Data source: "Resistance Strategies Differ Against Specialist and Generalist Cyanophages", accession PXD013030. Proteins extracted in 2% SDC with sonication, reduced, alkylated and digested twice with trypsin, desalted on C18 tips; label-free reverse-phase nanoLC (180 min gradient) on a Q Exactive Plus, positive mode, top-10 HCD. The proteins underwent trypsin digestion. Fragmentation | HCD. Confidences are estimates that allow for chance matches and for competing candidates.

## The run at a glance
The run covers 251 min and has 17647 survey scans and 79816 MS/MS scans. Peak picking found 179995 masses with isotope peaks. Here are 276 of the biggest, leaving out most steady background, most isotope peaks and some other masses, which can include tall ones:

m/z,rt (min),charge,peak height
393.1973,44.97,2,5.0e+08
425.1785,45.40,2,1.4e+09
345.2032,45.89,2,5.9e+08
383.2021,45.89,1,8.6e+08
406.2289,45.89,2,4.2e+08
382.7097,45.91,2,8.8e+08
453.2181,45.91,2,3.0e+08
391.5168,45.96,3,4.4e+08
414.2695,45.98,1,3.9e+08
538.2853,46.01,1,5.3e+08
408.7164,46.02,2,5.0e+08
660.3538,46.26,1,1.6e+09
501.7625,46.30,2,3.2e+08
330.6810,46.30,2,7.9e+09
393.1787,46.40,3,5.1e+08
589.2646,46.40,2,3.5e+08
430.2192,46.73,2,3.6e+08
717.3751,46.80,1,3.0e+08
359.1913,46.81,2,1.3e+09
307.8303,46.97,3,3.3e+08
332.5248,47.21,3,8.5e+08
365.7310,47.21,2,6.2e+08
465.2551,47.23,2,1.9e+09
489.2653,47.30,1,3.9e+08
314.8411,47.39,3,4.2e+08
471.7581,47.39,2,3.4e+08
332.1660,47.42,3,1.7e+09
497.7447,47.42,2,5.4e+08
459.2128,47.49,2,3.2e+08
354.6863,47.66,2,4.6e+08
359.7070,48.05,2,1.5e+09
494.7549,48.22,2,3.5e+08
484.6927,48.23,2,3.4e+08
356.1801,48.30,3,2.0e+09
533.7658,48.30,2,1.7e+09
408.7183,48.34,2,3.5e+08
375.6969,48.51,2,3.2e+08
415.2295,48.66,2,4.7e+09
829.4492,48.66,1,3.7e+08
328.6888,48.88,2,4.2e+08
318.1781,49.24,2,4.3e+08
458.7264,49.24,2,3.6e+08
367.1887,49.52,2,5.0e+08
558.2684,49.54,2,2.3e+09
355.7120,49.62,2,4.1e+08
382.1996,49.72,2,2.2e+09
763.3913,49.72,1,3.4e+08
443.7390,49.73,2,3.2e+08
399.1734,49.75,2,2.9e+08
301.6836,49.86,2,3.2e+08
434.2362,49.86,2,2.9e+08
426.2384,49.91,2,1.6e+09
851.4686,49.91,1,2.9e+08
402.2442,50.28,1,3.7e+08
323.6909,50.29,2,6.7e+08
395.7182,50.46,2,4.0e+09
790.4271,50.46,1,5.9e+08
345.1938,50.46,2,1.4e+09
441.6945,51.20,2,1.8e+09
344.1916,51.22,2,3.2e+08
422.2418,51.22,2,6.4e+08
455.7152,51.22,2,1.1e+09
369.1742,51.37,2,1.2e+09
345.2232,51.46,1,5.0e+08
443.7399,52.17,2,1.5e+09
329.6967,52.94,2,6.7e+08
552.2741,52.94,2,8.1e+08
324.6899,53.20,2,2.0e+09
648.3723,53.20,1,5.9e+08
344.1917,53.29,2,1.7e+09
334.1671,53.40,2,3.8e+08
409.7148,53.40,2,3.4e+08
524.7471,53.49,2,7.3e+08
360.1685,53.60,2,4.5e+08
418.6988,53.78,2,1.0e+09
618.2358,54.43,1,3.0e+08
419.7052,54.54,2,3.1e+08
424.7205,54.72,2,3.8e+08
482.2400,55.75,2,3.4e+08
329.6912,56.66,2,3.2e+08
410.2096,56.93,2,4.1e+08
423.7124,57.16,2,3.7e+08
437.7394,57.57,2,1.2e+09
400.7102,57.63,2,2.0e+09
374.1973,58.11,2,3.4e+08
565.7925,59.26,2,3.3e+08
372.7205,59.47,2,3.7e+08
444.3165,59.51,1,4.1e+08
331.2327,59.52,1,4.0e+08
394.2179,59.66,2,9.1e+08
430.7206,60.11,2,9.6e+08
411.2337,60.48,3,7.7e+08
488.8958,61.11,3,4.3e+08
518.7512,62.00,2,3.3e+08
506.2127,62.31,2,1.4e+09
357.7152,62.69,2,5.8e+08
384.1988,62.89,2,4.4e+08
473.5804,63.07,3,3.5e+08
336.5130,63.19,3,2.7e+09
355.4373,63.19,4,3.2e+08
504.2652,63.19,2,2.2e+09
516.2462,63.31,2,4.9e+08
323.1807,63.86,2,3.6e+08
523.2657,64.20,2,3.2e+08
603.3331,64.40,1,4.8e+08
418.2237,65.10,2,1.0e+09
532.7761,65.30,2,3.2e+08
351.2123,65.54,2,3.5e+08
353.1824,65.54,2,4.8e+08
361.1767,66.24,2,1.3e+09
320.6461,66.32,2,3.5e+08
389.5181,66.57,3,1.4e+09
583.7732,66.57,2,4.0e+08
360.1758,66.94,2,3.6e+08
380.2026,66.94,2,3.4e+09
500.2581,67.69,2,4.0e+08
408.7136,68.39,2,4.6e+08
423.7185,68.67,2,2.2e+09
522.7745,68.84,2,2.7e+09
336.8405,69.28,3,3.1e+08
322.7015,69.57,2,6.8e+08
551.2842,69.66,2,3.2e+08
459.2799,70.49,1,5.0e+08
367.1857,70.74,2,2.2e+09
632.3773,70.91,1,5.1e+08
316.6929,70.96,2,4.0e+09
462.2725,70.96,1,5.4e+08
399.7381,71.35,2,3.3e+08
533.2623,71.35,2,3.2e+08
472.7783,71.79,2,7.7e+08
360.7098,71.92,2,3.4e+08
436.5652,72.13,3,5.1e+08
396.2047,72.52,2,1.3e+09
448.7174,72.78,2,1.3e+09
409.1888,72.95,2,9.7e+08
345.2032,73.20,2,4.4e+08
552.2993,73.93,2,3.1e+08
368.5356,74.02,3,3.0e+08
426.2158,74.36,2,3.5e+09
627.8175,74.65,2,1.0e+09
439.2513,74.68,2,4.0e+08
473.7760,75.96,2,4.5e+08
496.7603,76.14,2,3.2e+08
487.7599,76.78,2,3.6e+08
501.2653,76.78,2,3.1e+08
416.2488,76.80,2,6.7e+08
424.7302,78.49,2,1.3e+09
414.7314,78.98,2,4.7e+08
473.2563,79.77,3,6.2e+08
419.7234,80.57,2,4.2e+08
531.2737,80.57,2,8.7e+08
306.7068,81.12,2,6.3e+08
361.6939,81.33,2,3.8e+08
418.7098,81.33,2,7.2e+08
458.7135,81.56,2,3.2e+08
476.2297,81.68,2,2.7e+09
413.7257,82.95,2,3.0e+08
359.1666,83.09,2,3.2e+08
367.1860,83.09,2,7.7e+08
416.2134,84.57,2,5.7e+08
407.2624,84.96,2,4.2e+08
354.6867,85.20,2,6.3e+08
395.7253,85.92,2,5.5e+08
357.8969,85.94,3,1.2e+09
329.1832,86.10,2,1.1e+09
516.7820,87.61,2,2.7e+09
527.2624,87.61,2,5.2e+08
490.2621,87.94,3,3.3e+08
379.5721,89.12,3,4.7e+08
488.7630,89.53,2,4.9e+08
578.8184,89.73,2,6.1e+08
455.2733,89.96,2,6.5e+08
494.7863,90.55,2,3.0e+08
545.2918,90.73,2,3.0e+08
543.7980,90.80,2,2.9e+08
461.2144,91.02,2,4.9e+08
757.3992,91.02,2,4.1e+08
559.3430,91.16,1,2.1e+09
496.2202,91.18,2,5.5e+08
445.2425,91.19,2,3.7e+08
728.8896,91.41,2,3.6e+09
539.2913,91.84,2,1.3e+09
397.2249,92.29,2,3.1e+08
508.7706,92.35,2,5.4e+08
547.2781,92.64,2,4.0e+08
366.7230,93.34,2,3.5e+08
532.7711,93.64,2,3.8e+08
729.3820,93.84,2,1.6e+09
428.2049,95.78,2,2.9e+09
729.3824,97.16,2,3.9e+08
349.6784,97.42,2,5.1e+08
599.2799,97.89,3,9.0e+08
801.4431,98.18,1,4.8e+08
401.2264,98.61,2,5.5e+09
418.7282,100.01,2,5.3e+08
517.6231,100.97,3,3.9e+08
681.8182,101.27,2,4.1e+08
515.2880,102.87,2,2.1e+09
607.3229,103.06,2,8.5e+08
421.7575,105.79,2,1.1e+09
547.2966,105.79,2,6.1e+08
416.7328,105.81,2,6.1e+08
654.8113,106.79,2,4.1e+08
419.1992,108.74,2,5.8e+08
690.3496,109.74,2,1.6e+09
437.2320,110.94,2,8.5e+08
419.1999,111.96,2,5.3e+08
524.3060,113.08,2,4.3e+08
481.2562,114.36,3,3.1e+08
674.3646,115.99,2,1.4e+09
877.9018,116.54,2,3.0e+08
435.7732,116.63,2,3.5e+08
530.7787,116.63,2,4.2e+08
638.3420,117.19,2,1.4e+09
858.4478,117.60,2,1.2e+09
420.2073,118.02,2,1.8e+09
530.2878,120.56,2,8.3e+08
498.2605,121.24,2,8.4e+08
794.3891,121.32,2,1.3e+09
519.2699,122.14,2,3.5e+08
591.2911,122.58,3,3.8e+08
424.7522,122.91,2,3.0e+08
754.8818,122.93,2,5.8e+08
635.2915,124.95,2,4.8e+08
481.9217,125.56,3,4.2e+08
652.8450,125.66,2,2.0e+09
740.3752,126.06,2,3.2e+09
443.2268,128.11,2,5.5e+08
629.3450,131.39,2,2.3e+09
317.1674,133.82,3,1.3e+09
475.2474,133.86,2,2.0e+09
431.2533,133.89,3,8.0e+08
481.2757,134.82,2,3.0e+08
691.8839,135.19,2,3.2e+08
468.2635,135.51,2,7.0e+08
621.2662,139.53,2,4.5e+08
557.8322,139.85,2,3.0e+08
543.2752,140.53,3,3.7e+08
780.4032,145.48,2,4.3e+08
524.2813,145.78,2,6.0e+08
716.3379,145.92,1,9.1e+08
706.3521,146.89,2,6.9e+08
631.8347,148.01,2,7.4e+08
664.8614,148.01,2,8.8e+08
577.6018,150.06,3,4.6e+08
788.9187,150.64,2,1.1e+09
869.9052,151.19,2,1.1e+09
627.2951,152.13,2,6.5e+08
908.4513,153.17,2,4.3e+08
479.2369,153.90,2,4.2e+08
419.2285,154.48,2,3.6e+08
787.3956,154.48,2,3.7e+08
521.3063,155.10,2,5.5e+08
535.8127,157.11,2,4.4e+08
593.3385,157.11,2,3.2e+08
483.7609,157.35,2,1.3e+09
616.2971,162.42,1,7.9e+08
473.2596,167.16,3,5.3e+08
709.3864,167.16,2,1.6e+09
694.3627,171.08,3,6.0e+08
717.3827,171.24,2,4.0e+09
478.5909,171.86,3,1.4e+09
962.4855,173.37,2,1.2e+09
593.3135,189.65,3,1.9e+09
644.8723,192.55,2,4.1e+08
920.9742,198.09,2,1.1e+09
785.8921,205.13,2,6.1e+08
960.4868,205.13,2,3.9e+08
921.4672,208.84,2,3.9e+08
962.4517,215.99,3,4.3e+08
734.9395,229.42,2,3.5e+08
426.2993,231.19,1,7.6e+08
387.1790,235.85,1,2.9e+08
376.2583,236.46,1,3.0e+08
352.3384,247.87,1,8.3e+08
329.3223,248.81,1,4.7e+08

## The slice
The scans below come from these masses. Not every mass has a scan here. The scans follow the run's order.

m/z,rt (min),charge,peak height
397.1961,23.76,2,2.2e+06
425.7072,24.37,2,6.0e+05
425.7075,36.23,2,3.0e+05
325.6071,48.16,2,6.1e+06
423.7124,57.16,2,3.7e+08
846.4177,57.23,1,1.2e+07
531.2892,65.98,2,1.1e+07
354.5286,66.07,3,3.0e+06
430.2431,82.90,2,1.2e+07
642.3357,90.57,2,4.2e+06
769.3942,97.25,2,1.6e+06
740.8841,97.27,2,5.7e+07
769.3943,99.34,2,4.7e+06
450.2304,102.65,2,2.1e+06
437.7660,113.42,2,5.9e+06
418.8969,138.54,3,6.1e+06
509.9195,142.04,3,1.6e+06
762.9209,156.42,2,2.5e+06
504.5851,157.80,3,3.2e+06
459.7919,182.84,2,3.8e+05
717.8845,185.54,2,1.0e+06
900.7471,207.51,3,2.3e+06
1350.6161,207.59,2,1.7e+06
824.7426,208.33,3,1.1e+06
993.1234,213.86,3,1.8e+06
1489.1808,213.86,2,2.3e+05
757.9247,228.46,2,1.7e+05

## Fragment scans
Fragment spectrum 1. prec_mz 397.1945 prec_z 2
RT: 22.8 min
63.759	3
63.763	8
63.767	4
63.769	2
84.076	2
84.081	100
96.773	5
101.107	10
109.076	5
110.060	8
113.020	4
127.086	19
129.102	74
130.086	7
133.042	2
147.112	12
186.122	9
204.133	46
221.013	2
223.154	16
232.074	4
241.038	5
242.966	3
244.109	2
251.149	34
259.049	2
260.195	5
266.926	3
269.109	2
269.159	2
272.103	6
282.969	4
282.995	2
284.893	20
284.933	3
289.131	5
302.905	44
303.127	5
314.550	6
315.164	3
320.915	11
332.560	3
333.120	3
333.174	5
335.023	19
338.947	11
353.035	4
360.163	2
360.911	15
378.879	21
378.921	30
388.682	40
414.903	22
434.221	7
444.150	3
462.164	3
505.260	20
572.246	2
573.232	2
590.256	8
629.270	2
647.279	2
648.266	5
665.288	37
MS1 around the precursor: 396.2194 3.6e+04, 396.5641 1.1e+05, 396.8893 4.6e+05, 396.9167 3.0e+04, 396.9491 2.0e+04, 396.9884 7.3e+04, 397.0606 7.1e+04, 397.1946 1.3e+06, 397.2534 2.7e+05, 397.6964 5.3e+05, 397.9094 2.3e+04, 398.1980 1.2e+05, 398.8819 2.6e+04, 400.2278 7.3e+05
Leading candidate: KC[Carbamidomethyl]ATEGK (very strong, 99%)
Assigned peaks: Imm-K-NH3 (84.081), a1 (101.107), y1-H2O (129.102), y1-NH3 (130.086), Imm-C(cam) (133.042), y1 (147.112), y2-H2O (186.122), y2 (204.133), b2-NH3 (272.103), b2 (289.131), y3-H2O (315.164), internal-C[Carbamidomethyl]AT (333.120), y3 (333.174), b3 (360.163), precursor-NH3(2+) (388.682), y4 (434.221), internal-C[Carbamidomethyl]ATE (462.164), y5 (505.260), b5-H2O (572.246), b5-NH3 (573.232), b5 (590.256), b6-H2O (629.270), b6 (647.279), y6-NH3 (648.266), y6 (665.288)

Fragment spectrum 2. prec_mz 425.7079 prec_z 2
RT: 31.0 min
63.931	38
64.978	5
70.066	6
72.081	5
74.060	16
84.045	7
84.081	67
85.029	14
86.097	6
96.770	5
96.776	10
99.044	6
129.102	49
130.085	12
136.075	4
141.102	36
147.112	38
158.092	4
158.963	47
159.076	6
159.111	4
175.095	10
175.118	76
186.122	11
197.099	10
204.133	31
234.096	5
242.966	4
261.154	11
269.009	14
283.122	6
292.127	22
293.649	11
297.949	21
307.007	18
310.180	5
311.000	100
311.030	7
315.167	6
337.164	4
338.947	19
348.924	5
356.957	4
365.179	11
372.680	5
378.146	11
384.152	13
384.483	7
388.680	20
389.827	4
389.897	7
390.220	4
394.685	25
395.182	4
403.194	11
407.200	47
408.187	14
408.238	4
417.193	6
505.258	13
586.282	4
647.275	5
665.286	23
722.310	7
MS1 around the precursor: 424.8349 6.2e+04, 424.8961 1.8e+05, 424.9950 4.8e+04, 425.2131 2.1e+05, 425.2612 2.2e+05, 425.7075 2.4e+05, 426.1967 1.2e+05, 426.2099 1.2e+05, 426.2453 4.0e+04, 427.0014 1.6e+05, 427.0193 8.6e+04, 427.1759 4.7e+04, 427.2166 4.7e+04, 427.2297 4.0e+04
Leading candidate: K[Carbamidomethyl]C[Carbamidomethyl]ATEGK (very weak, 25%) or [Carbamidomethyl]-KC[Carbamidomethyl]ATEGK (very weak, 15%)
The fragments leave the site open.
Assigned peaks (top candidate): Imm-T (74.060), Imm-E-H2O (84.045), Imm-K-NH3 (84.081), y1-H2O (129.102), y1-NH3 (130.085), y1 (147.112), y2-H2O (186.122), y2 (204.133), y3-H2O (315.167), b3 (417.193), y5 (505.258), b5 (647.275), y6 (665.286)

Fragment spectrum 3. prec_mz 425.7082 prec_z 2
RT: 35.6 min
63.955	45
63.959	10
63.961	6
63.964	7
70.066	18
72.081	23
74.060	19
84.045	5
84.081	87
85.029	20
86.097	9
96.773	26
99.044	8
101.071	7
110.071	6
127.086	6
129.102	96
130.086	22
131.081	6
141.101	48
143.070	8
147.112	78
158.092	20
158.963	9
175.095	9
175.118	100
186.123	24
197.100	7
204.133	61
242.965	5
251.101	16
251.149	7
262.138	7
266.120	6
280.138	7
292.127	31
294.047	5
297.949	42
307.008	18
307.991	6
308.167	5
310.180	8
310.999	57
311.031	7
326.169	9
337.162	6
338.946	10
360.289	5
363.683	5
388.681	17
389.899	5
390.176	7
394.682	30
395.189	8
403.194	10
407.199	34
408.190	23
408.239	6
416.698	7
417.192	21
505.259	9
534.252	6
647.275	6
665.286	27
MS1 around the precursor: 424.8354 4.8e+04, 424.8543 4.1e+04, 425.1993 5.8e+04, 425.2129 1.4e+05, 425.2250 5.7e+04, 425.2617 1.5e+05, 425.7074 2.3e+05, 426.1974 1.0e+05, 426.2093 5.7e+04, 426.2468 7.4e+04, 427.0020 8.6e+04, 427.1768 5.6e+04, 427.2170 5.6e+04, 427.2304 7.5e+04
Leading candidate: K[Carbamidomethyl]C[Carbamidomethyl]ATEGK (weak, 50%) or [Carbamidomethyl]-KC[Carbamidomethyl]ATEGK (weak, 40%)
The fragments leave the site open.
Assigned peaks (top candidate): Imm-T (74.060), Imm-E-H2O (84.045), Imm-K-NH3 (84.081), y1-H2O (129.102), y1-NH3 (130.086), y1 (147.112), y2-H2O (186.123), y2 (204.133), precursor-H2O(2+) (416.698), b3 (417.192), y5 (505.259), b5 (647.275), y6 (665.286)

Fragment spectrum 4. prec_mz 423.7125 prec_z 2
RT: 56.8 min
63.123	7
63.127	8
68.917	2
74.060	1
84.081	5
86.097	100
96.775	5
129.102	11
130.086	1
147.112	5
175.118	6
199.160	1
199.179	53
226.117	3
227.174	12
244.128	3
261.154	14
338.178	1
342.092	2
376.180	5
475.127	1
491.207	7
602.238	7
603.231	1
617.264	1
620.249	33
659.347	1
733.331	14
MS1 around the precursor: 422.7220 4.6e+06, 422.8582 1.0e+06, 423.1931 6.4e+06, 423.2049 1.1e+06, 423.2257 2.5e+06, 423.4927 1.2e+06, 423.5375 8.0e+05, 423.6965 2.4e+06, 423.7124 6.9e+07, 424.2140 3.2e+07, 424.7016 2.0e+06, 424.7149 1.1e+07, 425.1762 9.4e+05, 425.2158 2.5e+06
Leading candidate: LLEDDNK (very strong, 99%)
Assigned peaks: Imm-K-NH3 (84.081), Imm-L/I (86.097), y1-H2O (129.102), y1-NH3 (130.086), y1 (147.112), a2 (199.179), b2 (227.174), y2-NH3 (244.128), y2 (261.154), y3 (376.180), y4 (491.207), y5-H2O (602.238), y5 (620.249), y6 (733.331)

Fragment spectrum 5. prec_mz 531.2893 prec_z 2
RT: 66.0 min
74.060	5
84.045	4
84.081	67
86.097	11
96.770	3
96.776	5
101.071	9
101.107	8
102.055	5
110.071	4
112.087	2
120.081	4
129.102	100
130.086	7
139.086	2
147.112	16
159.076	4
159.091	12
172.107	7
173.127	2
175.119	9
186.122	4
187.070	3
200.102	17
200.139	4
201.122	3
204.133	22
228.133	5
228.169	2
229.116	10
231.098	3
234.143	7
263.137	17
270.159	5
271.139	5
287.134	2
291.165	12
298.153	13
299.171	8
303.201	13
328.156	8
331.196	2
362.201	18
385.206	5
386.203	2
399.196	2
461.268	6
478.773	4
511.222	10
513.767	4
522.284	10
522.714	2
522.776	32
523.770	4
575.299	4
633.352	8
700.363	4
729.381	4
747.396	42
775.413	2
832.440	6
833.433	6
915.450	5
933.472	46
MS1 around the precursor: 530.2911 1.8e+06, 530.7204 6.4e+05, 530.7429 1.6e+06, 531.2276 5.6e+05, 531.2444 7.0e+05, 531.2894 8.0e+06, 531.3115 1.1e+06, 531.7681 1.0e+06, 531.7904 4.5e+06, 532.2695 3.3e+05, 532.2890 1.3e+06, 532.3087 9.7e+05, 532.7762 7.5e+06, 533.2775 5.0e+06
Leading candidate: KWNTAVAGSK (very strong, 99%)
Assigned peaks: Imm-T (74.060), Imm-K-NH3 (84.081), a1 (101.107), y1-H2O (129.102), y1-NH3 (130.086), y1 (147.112), Imm-W (159.091), internal-VAG (228.133), y2 (234.143), internal-NTA (287.134), y3 (291.165), b2-NH3 (298.153), internal-AVAG (299.171), y4 (362.201), internal-NTAV (386.203), y5 (461.268), precursor-H2O(2+) (522.284), precursor-NH3(2+) (522.776), y7 (633.352), y8-H2O (729.381), y8 (747.396), y9 (933.472)

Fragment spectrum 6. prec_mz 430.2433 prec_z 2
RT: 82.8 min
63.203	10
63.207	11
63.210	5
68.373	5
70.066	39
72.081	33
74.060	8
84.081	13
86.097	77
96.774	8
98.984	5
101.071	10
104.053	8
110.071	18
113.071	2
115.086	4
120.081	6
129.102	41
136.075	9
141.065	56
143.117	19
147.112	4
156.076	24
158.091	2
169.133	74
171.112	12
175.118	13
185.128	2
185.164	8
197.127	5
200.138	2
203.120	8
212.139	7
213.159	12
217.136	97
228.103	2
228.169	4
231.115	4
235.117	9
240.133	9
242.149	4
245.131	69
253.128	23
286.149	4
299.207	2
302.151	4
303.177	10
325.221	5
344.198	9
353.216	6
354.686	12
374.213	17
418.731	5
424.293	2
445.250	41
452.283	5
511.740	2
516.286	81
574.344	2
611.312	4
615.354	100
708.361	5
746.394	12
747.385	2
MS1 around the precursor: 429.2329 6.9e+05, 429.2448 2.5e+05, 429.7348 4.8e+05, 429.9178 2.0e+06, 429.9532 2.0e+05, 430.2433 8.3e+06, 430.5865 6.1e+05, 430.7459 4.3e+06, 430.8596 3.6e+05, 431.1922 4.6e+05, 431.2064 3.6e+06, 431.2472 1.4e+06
Leading candidate: LMVAAAGAR (very strong, 99%)
Assigned peaks: Imm-V (72.081), Imm-L/I (86.097), Imm-M (104.053), internal-VA-CO (143.117), y1-NH3 (158.091), internal-VA (171.112), y1 (175.118), internal-MV-CO (203.120), a2 (217.136), internal-MV (231.115), internal-VAA (242.149), b2 (245.131), y3-NH3 (286.149), internal-MVA (302.151), y3 (303.177), b3 (344.198), y4 (374.213), y5 (445.250), y6 (516.286), y7 (615.354), y8 (746.394)

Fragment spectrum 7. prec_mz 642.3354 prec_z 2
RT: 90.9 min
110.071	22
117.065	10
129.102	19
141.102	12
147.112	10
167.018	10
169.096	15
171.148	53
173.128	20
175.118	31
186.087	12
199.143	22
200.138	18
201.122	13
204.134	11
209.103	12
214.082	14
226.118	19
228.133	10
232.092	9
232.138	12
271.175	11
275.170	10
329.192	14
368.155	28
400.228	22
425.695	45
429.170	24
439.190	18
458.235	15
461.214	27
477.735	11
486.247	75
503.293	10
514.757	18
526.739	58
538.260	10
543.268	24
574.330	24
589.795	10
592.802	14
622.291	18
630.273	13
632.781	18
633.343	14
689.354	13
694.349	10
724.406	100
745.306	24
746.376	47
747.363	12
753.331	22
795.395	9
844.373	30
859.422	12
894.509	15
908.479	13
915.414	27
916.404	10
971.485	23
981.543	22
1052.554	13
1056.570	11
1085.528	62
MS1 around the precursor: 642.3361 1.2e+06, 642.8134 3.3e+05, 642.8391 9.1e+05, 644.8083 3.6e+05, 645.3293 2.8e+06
Leading candidate: VVGGPQGDAGLTGR (very strong, 99%)
Assigned peaks: a2 (171.148), y1 (175.118), b2 (199.143), y2 (232.138), y10-NH3(2+) (477.735), y10(2+) (486.247), y5 (503.293), y11(2+) (514.757), y12(2+) (543.268), y6 (574.330), y13(2+) (592.802), y7 (689.354), y8 (746.376), y10 (971.485), y12 (1085.528)

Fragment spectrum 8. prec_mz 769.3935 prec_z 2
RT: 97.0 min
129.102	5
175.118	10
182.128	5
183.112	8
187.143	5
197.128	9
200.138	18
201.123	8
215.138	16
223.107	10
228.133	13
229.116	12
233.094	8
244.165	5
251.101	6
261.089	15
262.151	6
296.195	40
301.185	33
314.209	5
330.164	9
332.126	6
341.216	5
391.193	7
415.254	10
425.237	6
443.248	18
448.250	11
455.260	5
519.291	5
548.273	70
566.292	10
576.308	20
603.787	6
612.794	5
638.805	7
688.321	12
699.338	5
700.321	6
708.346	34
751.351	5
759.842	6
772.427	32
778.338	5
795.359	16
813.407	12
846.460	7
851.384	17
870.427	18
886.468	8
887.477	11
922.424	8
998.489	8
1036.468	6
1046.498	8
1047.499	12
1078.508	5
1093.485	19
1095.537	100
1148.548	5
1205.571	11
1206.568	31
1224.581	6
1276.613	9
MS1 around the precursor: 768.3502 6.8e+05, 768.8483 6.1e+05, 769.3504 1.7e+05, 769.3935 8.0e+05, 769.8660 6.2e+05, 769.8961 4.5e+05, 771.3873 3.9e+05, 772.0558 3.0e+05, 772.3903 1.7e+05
Leading candidate: LTVEPGAGPANTE[Carbamidomethyl]PK (moderate, 65%)
Assigned peaks: y1-H2O (129.102), internal-TV-H2O (183.112), a2 (187.143), b2-H2O (197.128), internal-TV (201.123), b2 (215.138), internal-VE (229.116), y2 (244.165), b3-H2O (296.195), b3 (314.209), internal-TVE (330.164), a4 (415.254), b4-H2O (425.237), b4 (443.248), y11(2+) (548.273), y12-H2O(2+) (603.787), y12(2+) (612.794), y7 (813.407), y8 (870.427), y10 (998.489), y11-NH3 (1078.508), y11 (1095.537), y12-H2O (1206.568), y12 (1224.581), b13-H2O (1276.613)

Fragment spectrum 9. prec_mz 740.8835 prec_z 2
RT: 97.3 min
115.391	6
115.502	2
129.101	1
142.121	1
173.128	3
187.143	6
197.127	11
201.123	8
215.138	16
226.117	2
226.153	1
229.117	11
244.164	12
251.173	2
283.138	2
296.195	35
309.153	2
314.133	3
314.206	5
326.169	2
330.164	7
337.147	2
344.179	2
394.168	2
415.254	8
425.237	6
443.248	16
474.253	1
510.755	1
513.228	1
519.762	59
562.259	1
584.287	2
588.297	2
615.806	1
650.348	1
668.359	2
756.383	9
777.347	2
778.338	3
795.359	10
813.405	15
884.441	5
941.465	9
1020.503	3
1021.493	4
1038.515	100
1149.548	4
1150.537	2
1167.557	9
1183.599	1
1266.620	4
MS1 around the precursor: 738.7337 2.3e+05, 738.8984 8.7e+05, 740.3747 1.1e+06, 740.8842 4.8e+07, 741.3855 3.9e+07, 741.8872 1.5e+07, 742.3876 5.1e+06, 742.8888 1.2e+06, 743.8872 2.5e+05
Leading candidate: LTVEPGAGPANTEPK (very strong, 99%)
Assigned peaks: y1-H2O (129.101), internal-TV-CO (173.128), a2 (187.143), b2-H2O (197.127), internal-TV (201.123), b2 (215.138), internal-PGA (226.117), y2-H2O (226.153), internal-VE (229.117), y2 (244.164), internal-PAN (283.138), b3-H2O (296.195), b3 (314.206), internal-VEP (326.169), internal-TVE (330.164), a4 (415.254), b4-H2O (425.237), b4 (443.248), y4 (474.253), y11-H2O(2+) (510.755), internal-PANTE (513.228), y11(2+) (519.762), y12(2+) (584.287), y5 (588.297), b7-H2O (650.348), b7 (668.359), y7 (756.383), y8 (813.405), y9 (884.441), y10 (941.465), y11-H2O (1020.503), y11-NH3 (1021.493), y11 (1038.515), y12-H2O (1149.548), y12-NH3 (1150.537), y12 (1167.557), y13 (1266.620)

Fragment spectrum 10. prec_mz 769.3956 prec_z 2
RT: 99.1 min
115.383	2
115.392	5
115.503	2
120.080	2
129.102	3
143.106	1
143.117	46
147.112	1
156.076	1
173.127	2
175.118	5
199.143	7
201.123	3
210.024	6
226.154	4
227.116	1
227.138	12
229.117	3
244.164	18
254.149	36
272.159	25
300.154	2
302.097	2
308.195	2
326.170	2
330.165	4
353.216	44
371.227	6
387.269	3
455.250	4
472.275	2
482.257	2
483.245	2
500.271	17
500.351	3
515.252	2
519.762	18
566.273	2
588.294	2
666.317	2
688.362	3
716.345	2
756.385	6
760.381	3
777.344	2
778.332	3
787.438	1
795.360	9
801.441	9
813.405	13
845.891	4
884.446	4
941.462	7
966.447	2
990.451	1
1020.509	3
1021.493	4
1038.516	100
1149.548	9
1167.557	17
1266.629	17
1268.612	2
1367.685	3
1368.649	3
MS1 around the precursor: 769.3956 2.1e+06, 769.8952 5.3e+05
Against scan 9, the neutral mass is about 57.02 Da heavier. The peaks in common include scan 9's y7, y8, y9, y10, y11, y11(2+), y12 and y13. Moved by the same mass: that scan's b2 to 272.159, b3 to 371.227, b4 to 500.271.
Leading candidate: [Carbamidomethyl]-LTVEPGAGPANTEPK (moderate, 80%)
Assigned peaks: y1-H2O (129.102), a1 (143.117), y1 (147.112), internal-TV-CO (173.127), internal-TV (201.123), y2-H2O (226.154), y2-NH3 (227.138), internal-VE (229.117), y2 (244.164), b2-H2O (254.149), b2 (272.159), internal-VEP (326.170), internal-TVE (330.165), b3-H2O (353.216), b3 (371.227), a4 (472.275), b4-H2O (482.257), b4 (500.271), y11(2+) (519.762), y5 (588.294), y7 (756.385), precursor-H2O(2+) (760.381), y8 (813.405), y9 (884.446), y10 (941.462), y11-H2O (1020.509), y11-NH3 (1021.493), y11 (1038.516), y12-H2O (1149.548), y12 (1167.557), y13 (1266.629), y14 (1367.685)

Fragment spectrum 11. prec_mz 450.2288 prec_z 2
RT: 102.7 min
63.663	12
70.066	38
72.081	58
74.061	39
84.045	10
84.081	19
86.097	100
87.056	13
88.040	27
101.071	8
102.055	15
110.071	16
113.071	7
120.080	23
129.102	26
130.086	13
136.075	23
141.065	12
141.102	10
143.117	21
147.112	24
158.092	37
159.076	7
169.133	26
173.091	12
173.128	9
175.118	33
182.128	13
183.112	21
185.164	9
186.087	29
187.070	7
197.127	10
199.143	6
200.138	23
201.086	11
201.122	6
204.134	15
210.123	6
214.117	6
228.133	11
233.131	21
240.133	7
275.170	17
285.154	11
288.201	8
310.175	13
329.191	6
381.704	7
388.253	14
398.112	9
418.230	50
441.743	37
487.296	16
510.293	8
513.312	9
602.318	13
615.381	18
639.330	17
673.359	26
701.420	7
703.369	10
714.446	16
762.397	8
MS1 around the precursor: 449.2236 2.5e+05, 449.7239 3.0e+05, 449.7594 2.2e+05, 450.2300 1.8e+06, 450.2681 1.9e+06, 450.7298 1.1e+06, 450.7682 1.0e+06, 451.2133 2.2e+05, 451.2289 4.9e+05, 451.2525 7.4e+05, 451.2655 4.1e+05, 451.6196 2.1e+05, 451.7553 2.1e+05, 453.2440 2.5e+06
Leading candidate: M[Oxidation]LESLYK (very strong, 98%)
Assigned peaks: Imm-E-H2O (84.045), Imm-K-NH3 (84.081), Imm-L/I (86.097), Imm-E (102.055), y1-H2O (129.102), y1-NH3 (130.086), Imm-Y (136.075), y1 (147.112), b2-CH4SO (197.127), a2 (233.131), y2 (310.175), precursor-CH4SO(2+) (418.230), y4 (510.293), y5 (639.330)

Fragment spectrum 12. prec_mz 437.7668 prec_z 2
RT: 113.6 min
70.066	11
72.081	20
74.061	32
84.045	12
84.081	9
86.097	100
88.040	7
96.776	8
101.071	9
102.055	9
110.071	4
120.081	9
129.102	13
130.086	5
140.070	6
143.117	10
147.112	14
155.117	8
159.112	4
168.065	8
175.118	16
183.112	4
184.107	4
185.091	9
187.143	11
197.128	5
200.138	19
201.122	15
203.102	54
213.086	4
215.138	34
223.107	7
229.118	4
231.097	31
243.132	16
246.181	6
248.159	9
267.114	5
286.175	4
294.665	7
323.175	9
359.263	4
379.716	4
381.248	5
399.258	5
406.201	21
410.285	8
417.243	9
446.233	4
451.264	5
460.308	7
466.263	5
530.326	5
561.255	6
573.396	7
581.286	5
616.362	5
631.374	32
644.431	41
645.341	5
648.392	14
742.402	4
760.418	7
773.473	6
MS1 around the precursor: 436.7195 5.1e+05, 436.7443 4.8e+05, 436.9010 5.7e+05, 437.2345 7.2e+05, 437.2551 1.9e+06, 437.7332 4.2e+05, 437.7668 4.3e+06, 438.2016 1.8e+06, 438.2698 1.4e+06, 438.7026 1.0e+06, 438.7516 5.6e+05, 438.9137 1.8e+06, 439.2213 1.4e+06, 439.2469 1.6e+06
Leading candidate: TEALTLVK (very strong, 99%)
Assigned peaks: Imm-V (72.081), a1 (74.061), Imm-E-H2O (84.045), Imm-K-NH3 (84.081), Imm-L/I (86.097), Imm-E (102.055), y1-H2O (129.102), y1-NH3 (130.086), y1 (147.112), internal-LT-CO (187.143), internal-LT-H2O (197.128), a2 (203.102), b2-H2O (213.086), internal-LT (215.138), b2 (231.097), y2 (246.181), internal-ALT (286.175), y3 (359.263), internal-ALTL (399.258), y4 (460.308), y5 (573.396), y6 (644.431), y7 (773.473)

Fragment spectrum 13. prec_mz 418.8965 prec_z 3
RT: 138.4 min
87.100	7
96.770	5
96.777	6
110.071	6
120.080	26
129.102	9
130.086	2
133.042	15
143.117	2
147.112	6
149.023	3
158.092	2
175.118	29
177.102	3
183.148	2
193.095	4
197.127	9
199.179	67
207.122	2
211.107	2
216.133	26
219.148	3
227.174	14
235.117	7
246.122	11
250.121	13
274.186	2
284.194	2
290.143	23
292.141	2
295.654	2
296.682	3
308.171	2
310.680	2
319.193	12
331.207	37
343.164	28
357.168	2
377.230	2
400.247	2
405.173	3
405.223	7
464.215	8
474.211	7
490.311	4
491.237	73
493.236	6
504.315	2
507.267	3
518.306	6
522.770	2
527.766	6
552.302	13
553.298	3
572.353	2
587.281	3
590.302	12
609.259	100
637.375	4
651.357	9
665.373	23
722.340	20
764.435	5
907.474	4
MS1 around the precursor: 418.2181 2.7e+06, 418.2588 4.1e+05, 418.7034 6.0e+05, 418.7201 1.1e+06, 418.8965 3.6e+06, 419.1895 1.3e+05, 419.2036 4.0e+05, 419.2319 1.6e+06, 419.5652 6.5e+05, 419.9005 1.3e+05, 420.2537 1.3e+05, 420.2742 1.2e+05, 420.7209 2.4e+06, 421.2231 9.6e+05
Leading candidate: IPHGLFVC[Carbamidomethyl]GVR (very strong, 99%)
Assigned peaks: Imm-H (110.071), Imm-F (120.080), Imm-C(cam) (133.042), y1-NH3 (158.092), y1 (175.118), a2 (183.148), y4(2+) (246.122), y2 (274.186), internal-PHG (292.141), y5(2+) (295.654), internal-HGL (308.171), y3 (331.207), a4 (377.230), b4 (405.223), y4-NH3 (474.211), a5 (490.311), y4 (491.237), b5 (518.306), y9(2+) (522.770), y5 (590.302), a6 (637.375), internal-PHGLFV (651.357), b6 (665.373), b7 (764.435), y8 (907.474)

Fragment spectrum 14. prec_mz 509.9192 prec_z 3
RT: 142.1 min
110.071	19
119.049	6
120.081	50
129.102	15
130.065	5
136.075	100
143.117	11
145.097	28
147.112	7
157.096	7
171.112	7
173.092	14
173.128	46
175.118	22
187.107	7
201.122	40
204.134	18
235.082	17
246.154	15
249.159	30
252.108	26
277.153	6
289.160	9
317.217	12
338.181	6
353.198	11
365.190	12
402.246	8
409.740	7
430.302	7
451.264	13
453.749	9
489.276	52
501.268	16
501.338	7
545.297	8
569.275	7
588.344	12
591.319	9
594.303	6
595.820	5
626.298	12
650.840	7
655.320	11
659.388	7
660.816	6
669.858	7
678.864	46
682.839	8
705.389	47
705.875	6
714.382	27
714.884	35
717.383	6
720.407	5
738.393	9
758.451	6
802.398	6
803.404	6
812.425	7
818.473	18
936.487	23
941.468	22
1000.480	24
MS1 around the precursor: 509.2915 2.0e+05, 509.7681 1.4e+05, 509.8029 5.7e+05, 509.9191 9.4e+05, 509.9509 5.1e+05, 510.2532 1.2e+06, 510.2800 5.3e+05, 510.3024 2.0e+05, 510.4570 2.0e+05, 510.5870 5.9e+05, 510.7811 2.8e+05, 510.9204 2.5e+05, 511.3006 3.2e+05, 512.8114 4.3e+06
Leading candidate: YLNHPTFGM[Oxidation]LYR (very strong, 99%)
Assigned peaks: Imm-H (110.071), Imm-F (120.081), Imm-Y (136.075), y1 (175.118), a2 (249.159), b2 (277.153), y2 (338.181), internal-LNH (365.190), y3 (451.264), y9(2+) (569.275), y5-CH4SO (591.319), y10(2+) (626.298), y11-CH4SO(2+) (650.840), y5 (655.320), y11(2+) (682.839), y6-CH4SO (738.393), y8-CH4SO (936.487), y8 (1000.480)

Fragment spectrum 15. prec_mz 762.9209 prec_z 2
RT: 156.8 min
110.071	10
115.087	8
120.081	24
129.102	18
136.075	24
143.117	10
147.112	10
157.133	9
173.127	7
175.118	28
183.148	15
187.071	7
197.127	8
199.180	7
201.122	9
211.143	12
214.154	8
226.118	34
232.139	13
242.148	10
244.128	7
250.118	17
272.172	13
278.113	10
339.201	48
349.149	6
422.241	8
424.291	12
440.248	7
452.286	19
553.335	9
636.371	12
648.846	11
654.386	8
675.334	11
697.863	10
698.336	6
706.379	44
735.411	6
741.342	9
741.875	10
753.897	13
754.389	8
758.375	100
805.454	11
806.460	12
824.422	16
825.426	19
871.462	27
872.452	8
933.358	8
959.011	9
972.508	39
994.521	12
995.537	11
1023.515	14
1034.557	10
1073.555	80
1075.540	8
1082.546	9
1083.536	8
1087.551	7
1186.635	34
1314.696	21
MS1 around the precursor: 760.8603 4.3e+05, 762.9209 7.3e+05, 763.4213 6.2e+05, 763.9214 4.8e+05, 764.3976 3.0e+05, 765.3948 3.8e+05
Leading candidate: LPQITTLPNSVEGR (very strong, 99%)
Assigned peaks: y1 (175.118), a2 (183.148), internal-EG (187.071), b2 (211.143), internal-QI-CO (214.154), internal-PQ (226.118), y2 (232.139), internal-QI (242.148), b3 (339.201), a4 (424.291), internal-PQIT (440.248), b4 (452.286), b5 (553.335), b6-H2O (636.371), y12-H2O(2+) (648.846), b6 (654.386), y13-NH3(2+) (697.863), y13(2+) (706.379), y7 (758.375), y8 (871.462), y9 (972.508), y10 (1073.555), y11 (1186.635), y12 (1314.696)

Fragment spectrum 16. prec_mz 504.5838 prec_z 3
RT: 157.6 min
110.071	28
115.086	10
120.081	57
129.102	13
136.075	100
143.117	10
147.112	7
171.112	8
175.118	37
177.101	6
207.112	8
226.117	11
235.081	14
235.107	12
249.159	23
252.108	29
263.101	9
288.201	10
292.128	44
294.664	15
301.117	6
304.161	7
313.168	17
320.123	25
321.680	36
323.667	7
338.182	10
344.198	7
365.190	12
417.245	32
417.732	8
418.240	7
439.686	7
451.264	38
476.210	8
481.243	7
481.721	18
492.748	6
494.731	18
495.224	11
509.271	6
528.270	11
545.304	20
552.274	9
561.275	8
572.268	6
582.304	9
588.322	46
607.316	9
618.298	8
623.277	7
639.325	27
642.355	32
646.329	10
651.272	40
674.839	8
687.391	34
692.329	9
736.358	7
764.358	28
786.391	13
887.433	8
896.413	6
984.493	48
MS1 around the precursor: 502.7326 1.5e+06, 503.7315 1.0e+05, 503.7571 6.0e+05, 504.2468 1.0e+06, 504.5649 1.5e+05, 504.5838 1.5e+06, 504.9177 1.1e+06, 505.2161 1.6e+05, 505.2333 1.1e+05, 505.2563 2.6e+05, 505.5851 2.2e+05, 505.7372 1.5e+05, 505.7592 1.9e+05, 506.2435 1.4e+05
Compared with scan 14, the neutral mass is about 16.01 Da lighter. Recurring here: that scan's y1, y2 and y3. Moved by the same mass, divided by the ion's charge: that scan's y5 to 639.325, y8 to 984.493, y9(2+) to 561.275, y10(2+) to 618.298, y11(2+) to 674.839.
Leading candidate: YLNHPTFGMLYR (very strong, 99%)
Assigned peaks: Imm-H (110.071), Imm-F (120.081), Imm-Y (136.075), y1 (175.118), a2 (249.159), y2 (338.182), internal-LNH (365.190), y3 (451.264), y8(2+) (492.748), y9-H2O(2+) (552.274), y9(2+) (561.275), y4 (582.304), y10(2+) (618.298), y5 (639.325), y11(2+) (674.839), y6 (786.391), y7 (887.433), y8 (984.493)

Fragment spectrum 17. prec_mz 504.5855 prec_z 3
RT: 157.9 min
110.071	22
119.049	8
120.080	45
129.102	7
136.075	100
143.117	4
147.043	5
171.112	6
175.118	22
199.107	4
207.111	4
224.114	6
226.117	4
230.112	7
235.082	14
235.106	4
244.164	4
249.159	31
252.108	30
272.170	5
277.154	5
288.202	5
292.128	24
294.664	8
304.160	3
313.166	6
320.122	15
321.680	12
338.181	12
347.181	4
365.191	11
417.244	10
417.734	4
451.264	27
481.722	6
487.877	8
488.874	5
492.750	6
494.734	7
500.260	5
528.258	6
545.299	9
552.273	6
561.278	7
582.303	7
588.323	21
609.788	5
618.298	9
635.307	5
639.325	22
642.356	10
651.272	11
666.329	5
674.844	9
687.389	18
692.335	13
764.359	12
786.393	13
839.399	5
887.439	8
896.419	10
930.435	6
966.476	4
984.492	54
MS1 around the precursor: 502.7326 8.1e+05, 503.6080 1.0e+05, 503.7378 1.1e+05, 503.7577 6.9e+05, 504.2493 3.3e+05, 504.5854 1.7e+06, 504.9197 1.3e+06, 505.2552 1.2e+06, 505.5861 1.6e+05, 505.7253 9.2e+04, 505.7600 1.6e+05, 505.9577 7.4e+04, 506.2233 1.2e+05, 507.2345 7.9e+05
Same precursor as scan 16 and at about the same time. Shared peaks include that scan's y5, y6, y7, y8, y8(2+), y9(2+), y10(2+) and y11(2+).
Leading candidate: YLNHPTFGMLYR (very strong, 99%)
Assigned peaks: Imm-H (110.071), Imm-F (120.080), Imm-Y (136.075), internal-PT-CO (171.112), y1 (175.118), internal-PT (199.107), internal-NH-CO (224.114), a2 (249.159), internal-NH (252.108), b2 (277.154), y2 (338.181), internal-LNH (365.191), y3 (451.264), y8(2+) (492.750), a4 (500.260), b4 (528.258), y9-H2O(2+) (552.273), y9(2+) (561.278), y4 (582.303), y10-NH3(2+) (609.788), y10(2+) (618.298), y5 (639.325), y11-NH3(2+) (666.329), y11(2+) (674.844), y6 (786.393), y7 (887.439), b8 (930.435), y8-H2O (966.476), y8 (984.492)

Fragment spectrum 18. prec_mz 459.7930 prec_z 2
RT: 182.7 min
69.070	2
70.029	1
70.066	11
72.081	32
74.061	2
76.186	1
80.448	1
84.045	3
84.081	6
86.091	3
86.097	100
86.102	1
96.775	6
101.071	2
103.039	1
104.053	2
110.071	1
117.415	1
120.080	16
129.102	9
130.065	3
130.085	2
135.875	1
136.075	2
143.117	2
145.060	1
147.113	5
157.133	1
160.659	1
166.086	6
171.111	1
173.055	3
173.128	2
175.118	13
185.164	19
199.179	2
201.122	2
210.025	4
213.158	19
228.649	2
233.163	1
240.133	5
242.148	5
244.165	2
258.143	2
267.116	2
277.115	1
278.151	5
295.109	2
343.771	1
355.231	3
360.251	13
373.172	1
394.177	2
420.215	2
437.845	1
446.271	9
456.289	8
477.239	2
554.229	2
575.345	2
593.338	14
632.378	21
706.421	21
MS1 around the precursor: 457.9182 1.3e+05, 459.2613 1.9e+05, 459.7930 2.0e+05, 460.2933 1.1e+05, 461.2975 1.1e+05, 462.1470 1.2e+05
Leading candidate: VLLFASLR (weak, 50%)
Assigned peaks: Imm-V (72.081), Imm-L/I (86.097), Imm-F (120.080), internal-SL-CO (173.128), y1 (175.118), a2 (185.164), internal-SL (201.122), b2 (213.158), y4 (446.271), y5 (593.338), y6 (706.421)

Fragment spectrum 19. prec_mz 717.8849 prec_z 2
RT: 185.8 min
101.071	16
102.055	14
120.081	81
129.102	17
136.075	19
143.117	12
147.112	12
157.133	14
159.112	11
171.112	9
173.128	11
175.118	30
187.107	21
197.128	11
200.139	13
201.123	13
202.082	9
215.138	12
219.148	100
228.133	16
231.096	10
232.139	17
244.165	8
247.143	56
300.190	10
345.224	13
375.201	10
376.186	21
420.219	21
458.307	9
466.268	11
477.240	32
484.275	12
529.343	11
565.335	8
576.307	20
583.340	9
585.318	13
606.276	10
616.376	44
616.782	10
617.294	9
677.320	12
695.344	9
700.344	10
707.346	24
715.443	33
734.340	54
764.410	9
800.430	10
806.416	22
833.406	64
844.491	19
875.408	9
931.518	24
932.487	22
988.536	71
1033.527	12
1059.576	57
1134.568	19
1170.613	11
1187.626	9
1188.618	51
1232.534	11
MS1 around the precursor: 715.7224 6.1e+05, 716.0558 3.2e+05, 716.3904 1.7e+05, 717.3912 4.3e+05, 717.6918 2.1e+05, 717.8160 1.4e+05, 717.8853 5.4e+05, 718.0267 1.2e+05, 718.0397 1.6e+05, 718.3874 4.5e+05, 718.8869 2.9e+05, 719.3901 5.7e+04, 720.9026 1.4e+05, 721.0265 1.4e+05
Leading candidate: FVQ[Deamidated]AGSEVSALLGR (strong, 95%)
Assigned peaks: Imm-E (102.055), Imm-F (120.081), internal-LG-CO (143.117), internal-VS-CO (159.112), internal-LG (171.112), y1 (175.118), internal-VS (187.107), a2 (219.148), y2 (232.139), b2 (247.143), y3 (345.224), b3 (376.186), y4 (458.307), y9(2+) (466.268), y5 (529.343), y6 (616.376), y7 (715.443), y8 (844.491), y9 (931.518), y10 (988.536), y11 (1059.576), y12-H2O (1170.613), y12 (1188.618)

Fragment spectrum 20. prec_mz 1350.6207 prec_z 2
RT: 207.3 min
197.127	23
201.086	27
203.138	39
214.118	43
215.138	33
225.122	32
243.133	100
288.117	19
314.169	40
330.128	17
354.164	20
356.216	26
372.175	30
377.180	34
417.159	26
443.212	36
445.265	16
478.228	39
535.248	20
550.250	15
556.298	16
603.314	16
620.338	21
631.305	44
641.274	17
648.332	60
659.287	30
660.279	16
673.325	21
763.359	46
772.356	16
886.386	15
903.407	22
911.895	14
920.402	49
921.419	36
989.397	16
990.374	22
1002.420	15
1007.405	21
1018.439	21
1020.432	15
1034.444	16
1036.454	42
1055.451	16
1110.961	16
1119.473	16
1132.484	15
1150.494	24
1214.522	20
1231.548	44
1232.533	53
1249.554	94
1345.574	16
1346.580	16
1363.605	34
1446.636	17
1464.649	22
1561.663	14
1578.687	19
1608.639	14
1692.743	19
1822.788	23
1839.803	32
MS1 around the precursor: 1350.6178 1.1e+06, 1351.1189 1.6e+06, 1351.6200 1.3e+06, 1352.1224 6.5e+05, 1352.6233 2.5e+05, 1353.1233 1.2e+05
Leading candidate: VNYTGIDGTDGGVNTNNFSEAELELA (very strong, 99%)
Assigned peaks: internal-EA (201.086), y2 (203.138), b2 (214.118), internal-EL-CO (215.138), internal-EL-H2O (225.122), internal-EL (243.133), internal-SEA (288.117), y3-H2O (314.169), internal-EAE (330.128), internal-ELE-H2O (354.164), internal-LEL (356.216), internal-ELE (372.175), b3 (377.180), internal-SEAE (417.159), internal-EAEL (443.212), y4 (445.265), b4 (478.228), b5 (535.248), y5-H2O (556.298), a6 (620.338), b6-NH3 (631.305), b6 (648.332), b7 (763.359), b9 (921.419), b10-H2O (1018.439), b10 (1036.454), b12-H2O (1132.484), b12 (1150.494), b13-H2O (1231.548), b13-NH3 (1232.533), b13 (1249.554), b14-NH3 (1346.580), b14 (1363.605), b15-H2O (1446.636), b15 (1464.649), b16-NH3 (1561.663), b16 (1578.687), b17 (1692.743), b18-NH3 (1822.788), b18 (1839.803)

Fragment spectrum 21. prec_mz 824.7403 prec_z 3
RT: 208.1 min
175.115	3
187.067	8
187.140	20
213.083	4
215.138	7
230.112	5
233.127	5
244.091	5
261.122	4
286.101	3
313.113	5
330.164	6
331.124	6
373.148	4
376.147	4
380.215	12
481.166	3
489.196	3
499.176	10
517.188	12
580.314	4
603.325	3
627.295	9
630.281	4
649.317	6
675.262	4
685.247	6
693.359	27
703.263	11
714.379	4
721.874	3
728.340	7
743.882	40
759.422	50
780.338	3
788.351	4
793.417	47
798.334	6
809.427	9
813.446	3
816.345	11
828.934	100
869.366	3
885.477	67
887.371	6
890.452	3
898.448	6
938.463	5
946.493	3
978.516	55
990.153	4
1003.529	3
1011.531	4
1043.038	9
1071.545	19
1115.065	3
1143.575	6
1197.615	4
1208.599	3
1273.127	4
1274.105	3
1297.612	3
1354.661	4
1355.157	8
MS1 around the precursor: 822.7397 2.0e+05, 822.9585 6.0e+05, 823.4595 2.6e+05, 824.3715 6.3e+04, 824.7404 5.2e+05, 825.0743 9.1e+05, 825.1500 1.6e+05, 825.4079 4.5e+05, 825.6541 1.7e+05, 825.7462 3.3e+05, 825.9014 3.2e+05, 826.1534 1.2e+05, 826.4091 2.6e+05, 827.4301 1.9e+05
Leading candidate: ADGSGEWLAVTPESVVDPFRPSR (very strong, 99%)
Assigned peaks: b3 (244.091), b4-H2O (313.113), b4 (331.124), internal-GEW (373.148), y6(2+) (380.215), b6-H2O (499.176), b6 (517.188), y10(2+) (580.314), internal-PESVVD (627.295), y12(2+) (693.359), b7 (703.263), y13(2+) (743.882), y6 (759.422), a8 (788.351), y14(2+) (793.417), b8-H2O (798.334), b8 (816.345), y15(2+) (828.934), y16(2+) (885.477), y17(2+) (978.516), y18(2+) (1043.038), y19(2+) (1071.545), y20(2+) (1115.065), y21(2+) (1143.575)

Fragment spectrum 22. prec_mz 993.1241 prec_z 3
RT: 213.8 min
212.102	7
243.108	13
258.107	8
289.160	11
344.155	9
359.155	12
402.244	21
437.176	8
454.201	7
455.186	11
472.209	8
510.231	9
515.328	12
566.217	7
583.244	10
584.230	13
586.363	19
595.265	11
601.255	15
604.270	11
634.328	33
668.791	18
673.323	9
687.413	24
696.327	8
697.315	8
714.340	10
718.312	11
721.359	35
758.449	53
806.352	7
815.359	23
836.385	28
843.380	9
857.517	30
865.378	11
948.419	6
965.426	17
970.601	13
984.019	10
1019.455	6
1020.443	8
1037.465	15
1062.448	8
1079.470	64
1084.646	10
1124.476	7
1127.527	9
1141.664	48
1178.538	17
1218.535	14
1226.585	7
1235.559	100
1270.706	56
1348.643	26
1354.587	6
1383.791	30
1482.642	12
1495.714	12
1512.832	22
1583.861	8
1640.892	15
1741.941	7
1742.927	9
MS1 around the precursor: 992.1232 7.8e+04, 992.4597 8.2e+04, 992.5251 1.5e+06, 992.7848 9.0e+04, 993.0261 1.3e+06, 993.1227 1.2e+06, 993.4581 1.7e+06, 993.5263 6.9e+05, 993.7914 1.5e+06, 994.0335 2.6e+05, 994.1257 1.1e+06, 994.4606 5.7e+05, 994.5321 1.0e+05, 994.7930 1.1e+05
Leading candidate: NPTSGNFFTASTEQFIGVNEDSPTFNR (very strong, 99%)
Assigned peaks: b2 (212.102), internal-EQ (258.107), y2 (289.160), internal-TEQ (359.155), internal-NFFT (510.231), internal-PTSGNF (604.270), y5 (634.328), b7 (718.312), y6 (721.359), y7 (836.385), b8 (865.378), b9-H2O (948.419), y8 (965.426), b10-H2O (1019.455), b10-NH3 (1020.443), b10 (1037.465), y9-NH3 (1062.448), y9 (1079.470), y10 (1178.538), y11-NH3 (1218.535), y11 (1235.559), y12 (1348.643), b13 (1354.587), b14 (1482.642), y13 (1495.714)

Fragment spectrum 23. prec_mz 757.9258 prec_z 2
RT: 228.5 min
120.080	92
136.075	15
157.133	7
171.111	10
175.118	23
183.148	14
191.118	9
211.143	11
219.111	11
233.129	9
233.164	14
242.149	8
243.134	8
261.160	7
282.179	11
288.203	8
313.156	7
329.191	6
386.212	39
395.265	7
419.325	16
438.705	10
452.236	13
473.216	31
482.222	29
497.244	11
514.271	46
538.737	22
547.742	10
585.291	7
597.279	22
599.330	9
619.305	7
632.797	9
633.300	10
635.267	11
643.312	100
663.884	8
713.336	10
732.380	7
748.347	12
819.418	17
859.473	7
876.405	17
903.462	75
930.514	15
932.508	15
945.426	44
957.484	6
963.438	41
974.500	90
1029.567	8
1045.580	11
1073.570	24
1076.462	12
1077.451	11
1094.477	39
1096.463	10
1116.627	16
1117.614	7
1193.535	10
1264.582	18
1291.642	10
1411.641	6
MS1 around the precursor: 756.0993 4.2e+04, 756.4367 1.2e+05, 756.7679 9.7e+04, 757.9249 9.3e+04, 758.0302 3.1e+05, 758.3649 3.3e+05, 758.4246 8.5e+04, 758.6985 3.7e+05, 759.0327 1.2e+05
Leading candidate: STPIALLSLIDTDR (strong, 90%)
Assigned peaks: y1 (175.118), y5 (619.305), y12(2+) (663.884), y6 (732.380), y7 (819.418), y8 (932.508), y9 (1045.580), y10 (1116.627)

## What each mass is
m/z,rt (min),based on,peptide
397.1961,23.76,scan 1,KC[Carbamidomethyl]ATEGK
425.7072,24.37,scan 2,K[Carbamidomethyl]C[Carbamidomethyl]ATEGK (only a guess)
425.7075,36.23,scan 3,K[Carbamidomethyl]C[Carbamidomethyl]ATEGK (site uncertain)
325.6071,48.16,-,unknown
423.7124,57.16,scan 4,LLEDDNK
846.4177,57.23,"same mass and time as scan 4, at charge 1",LLEDDNK
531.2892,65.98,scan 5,KWNTAVAGSK
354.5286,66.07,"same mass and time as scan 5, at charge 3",KWNTAVAGSK
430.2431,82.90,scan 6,LMVAAAGAR
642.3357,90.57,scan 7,VVGGPQGDAGLTGR
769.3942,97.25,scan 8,LTVEPGAGPANTE[Carbamidomethyl]PK (uncertain)
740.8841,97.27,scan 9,LTVEPGAGPANTEPK
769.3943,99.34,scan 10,[Carbamidomethyl]-LTVEPGAGPANTEPK (uncertain)
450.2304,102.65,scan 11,M[Oxidation]LESLYK
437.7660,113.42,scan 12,TEALTLVK
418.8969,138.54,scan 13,IPHGLFVC[Carbamidomethyl]GVR
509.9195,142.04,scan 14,YLNHPTFGM[Oxidation]LYR
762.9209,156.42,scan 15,LPQITTLPNSVEGR
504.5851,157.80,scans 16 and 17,YLNHPTFGMLYR
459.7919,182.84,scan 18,VLLFASLR (uncertain)
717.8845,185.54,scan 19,FVQ[Deamidated]AGSEVSALLGR
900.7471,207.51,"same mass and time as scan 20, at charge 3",VNYTGIDGTDGGVNTNNFSEAELELA
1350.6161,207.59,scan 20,VNYTGIDGTDGGVNTNNFSEAELELA
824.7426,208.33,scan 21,ADGSGEWLAVTPESVVDPFRPSR
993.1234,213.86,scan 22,NPTSGNFFTASTEQFIGVNEDSPTFNR
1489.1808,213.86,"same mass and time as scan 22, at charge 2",NPTSGNFFTASTEQFIGVNEDSPTFNR
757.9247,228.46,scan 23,STPIALLSLIDTDR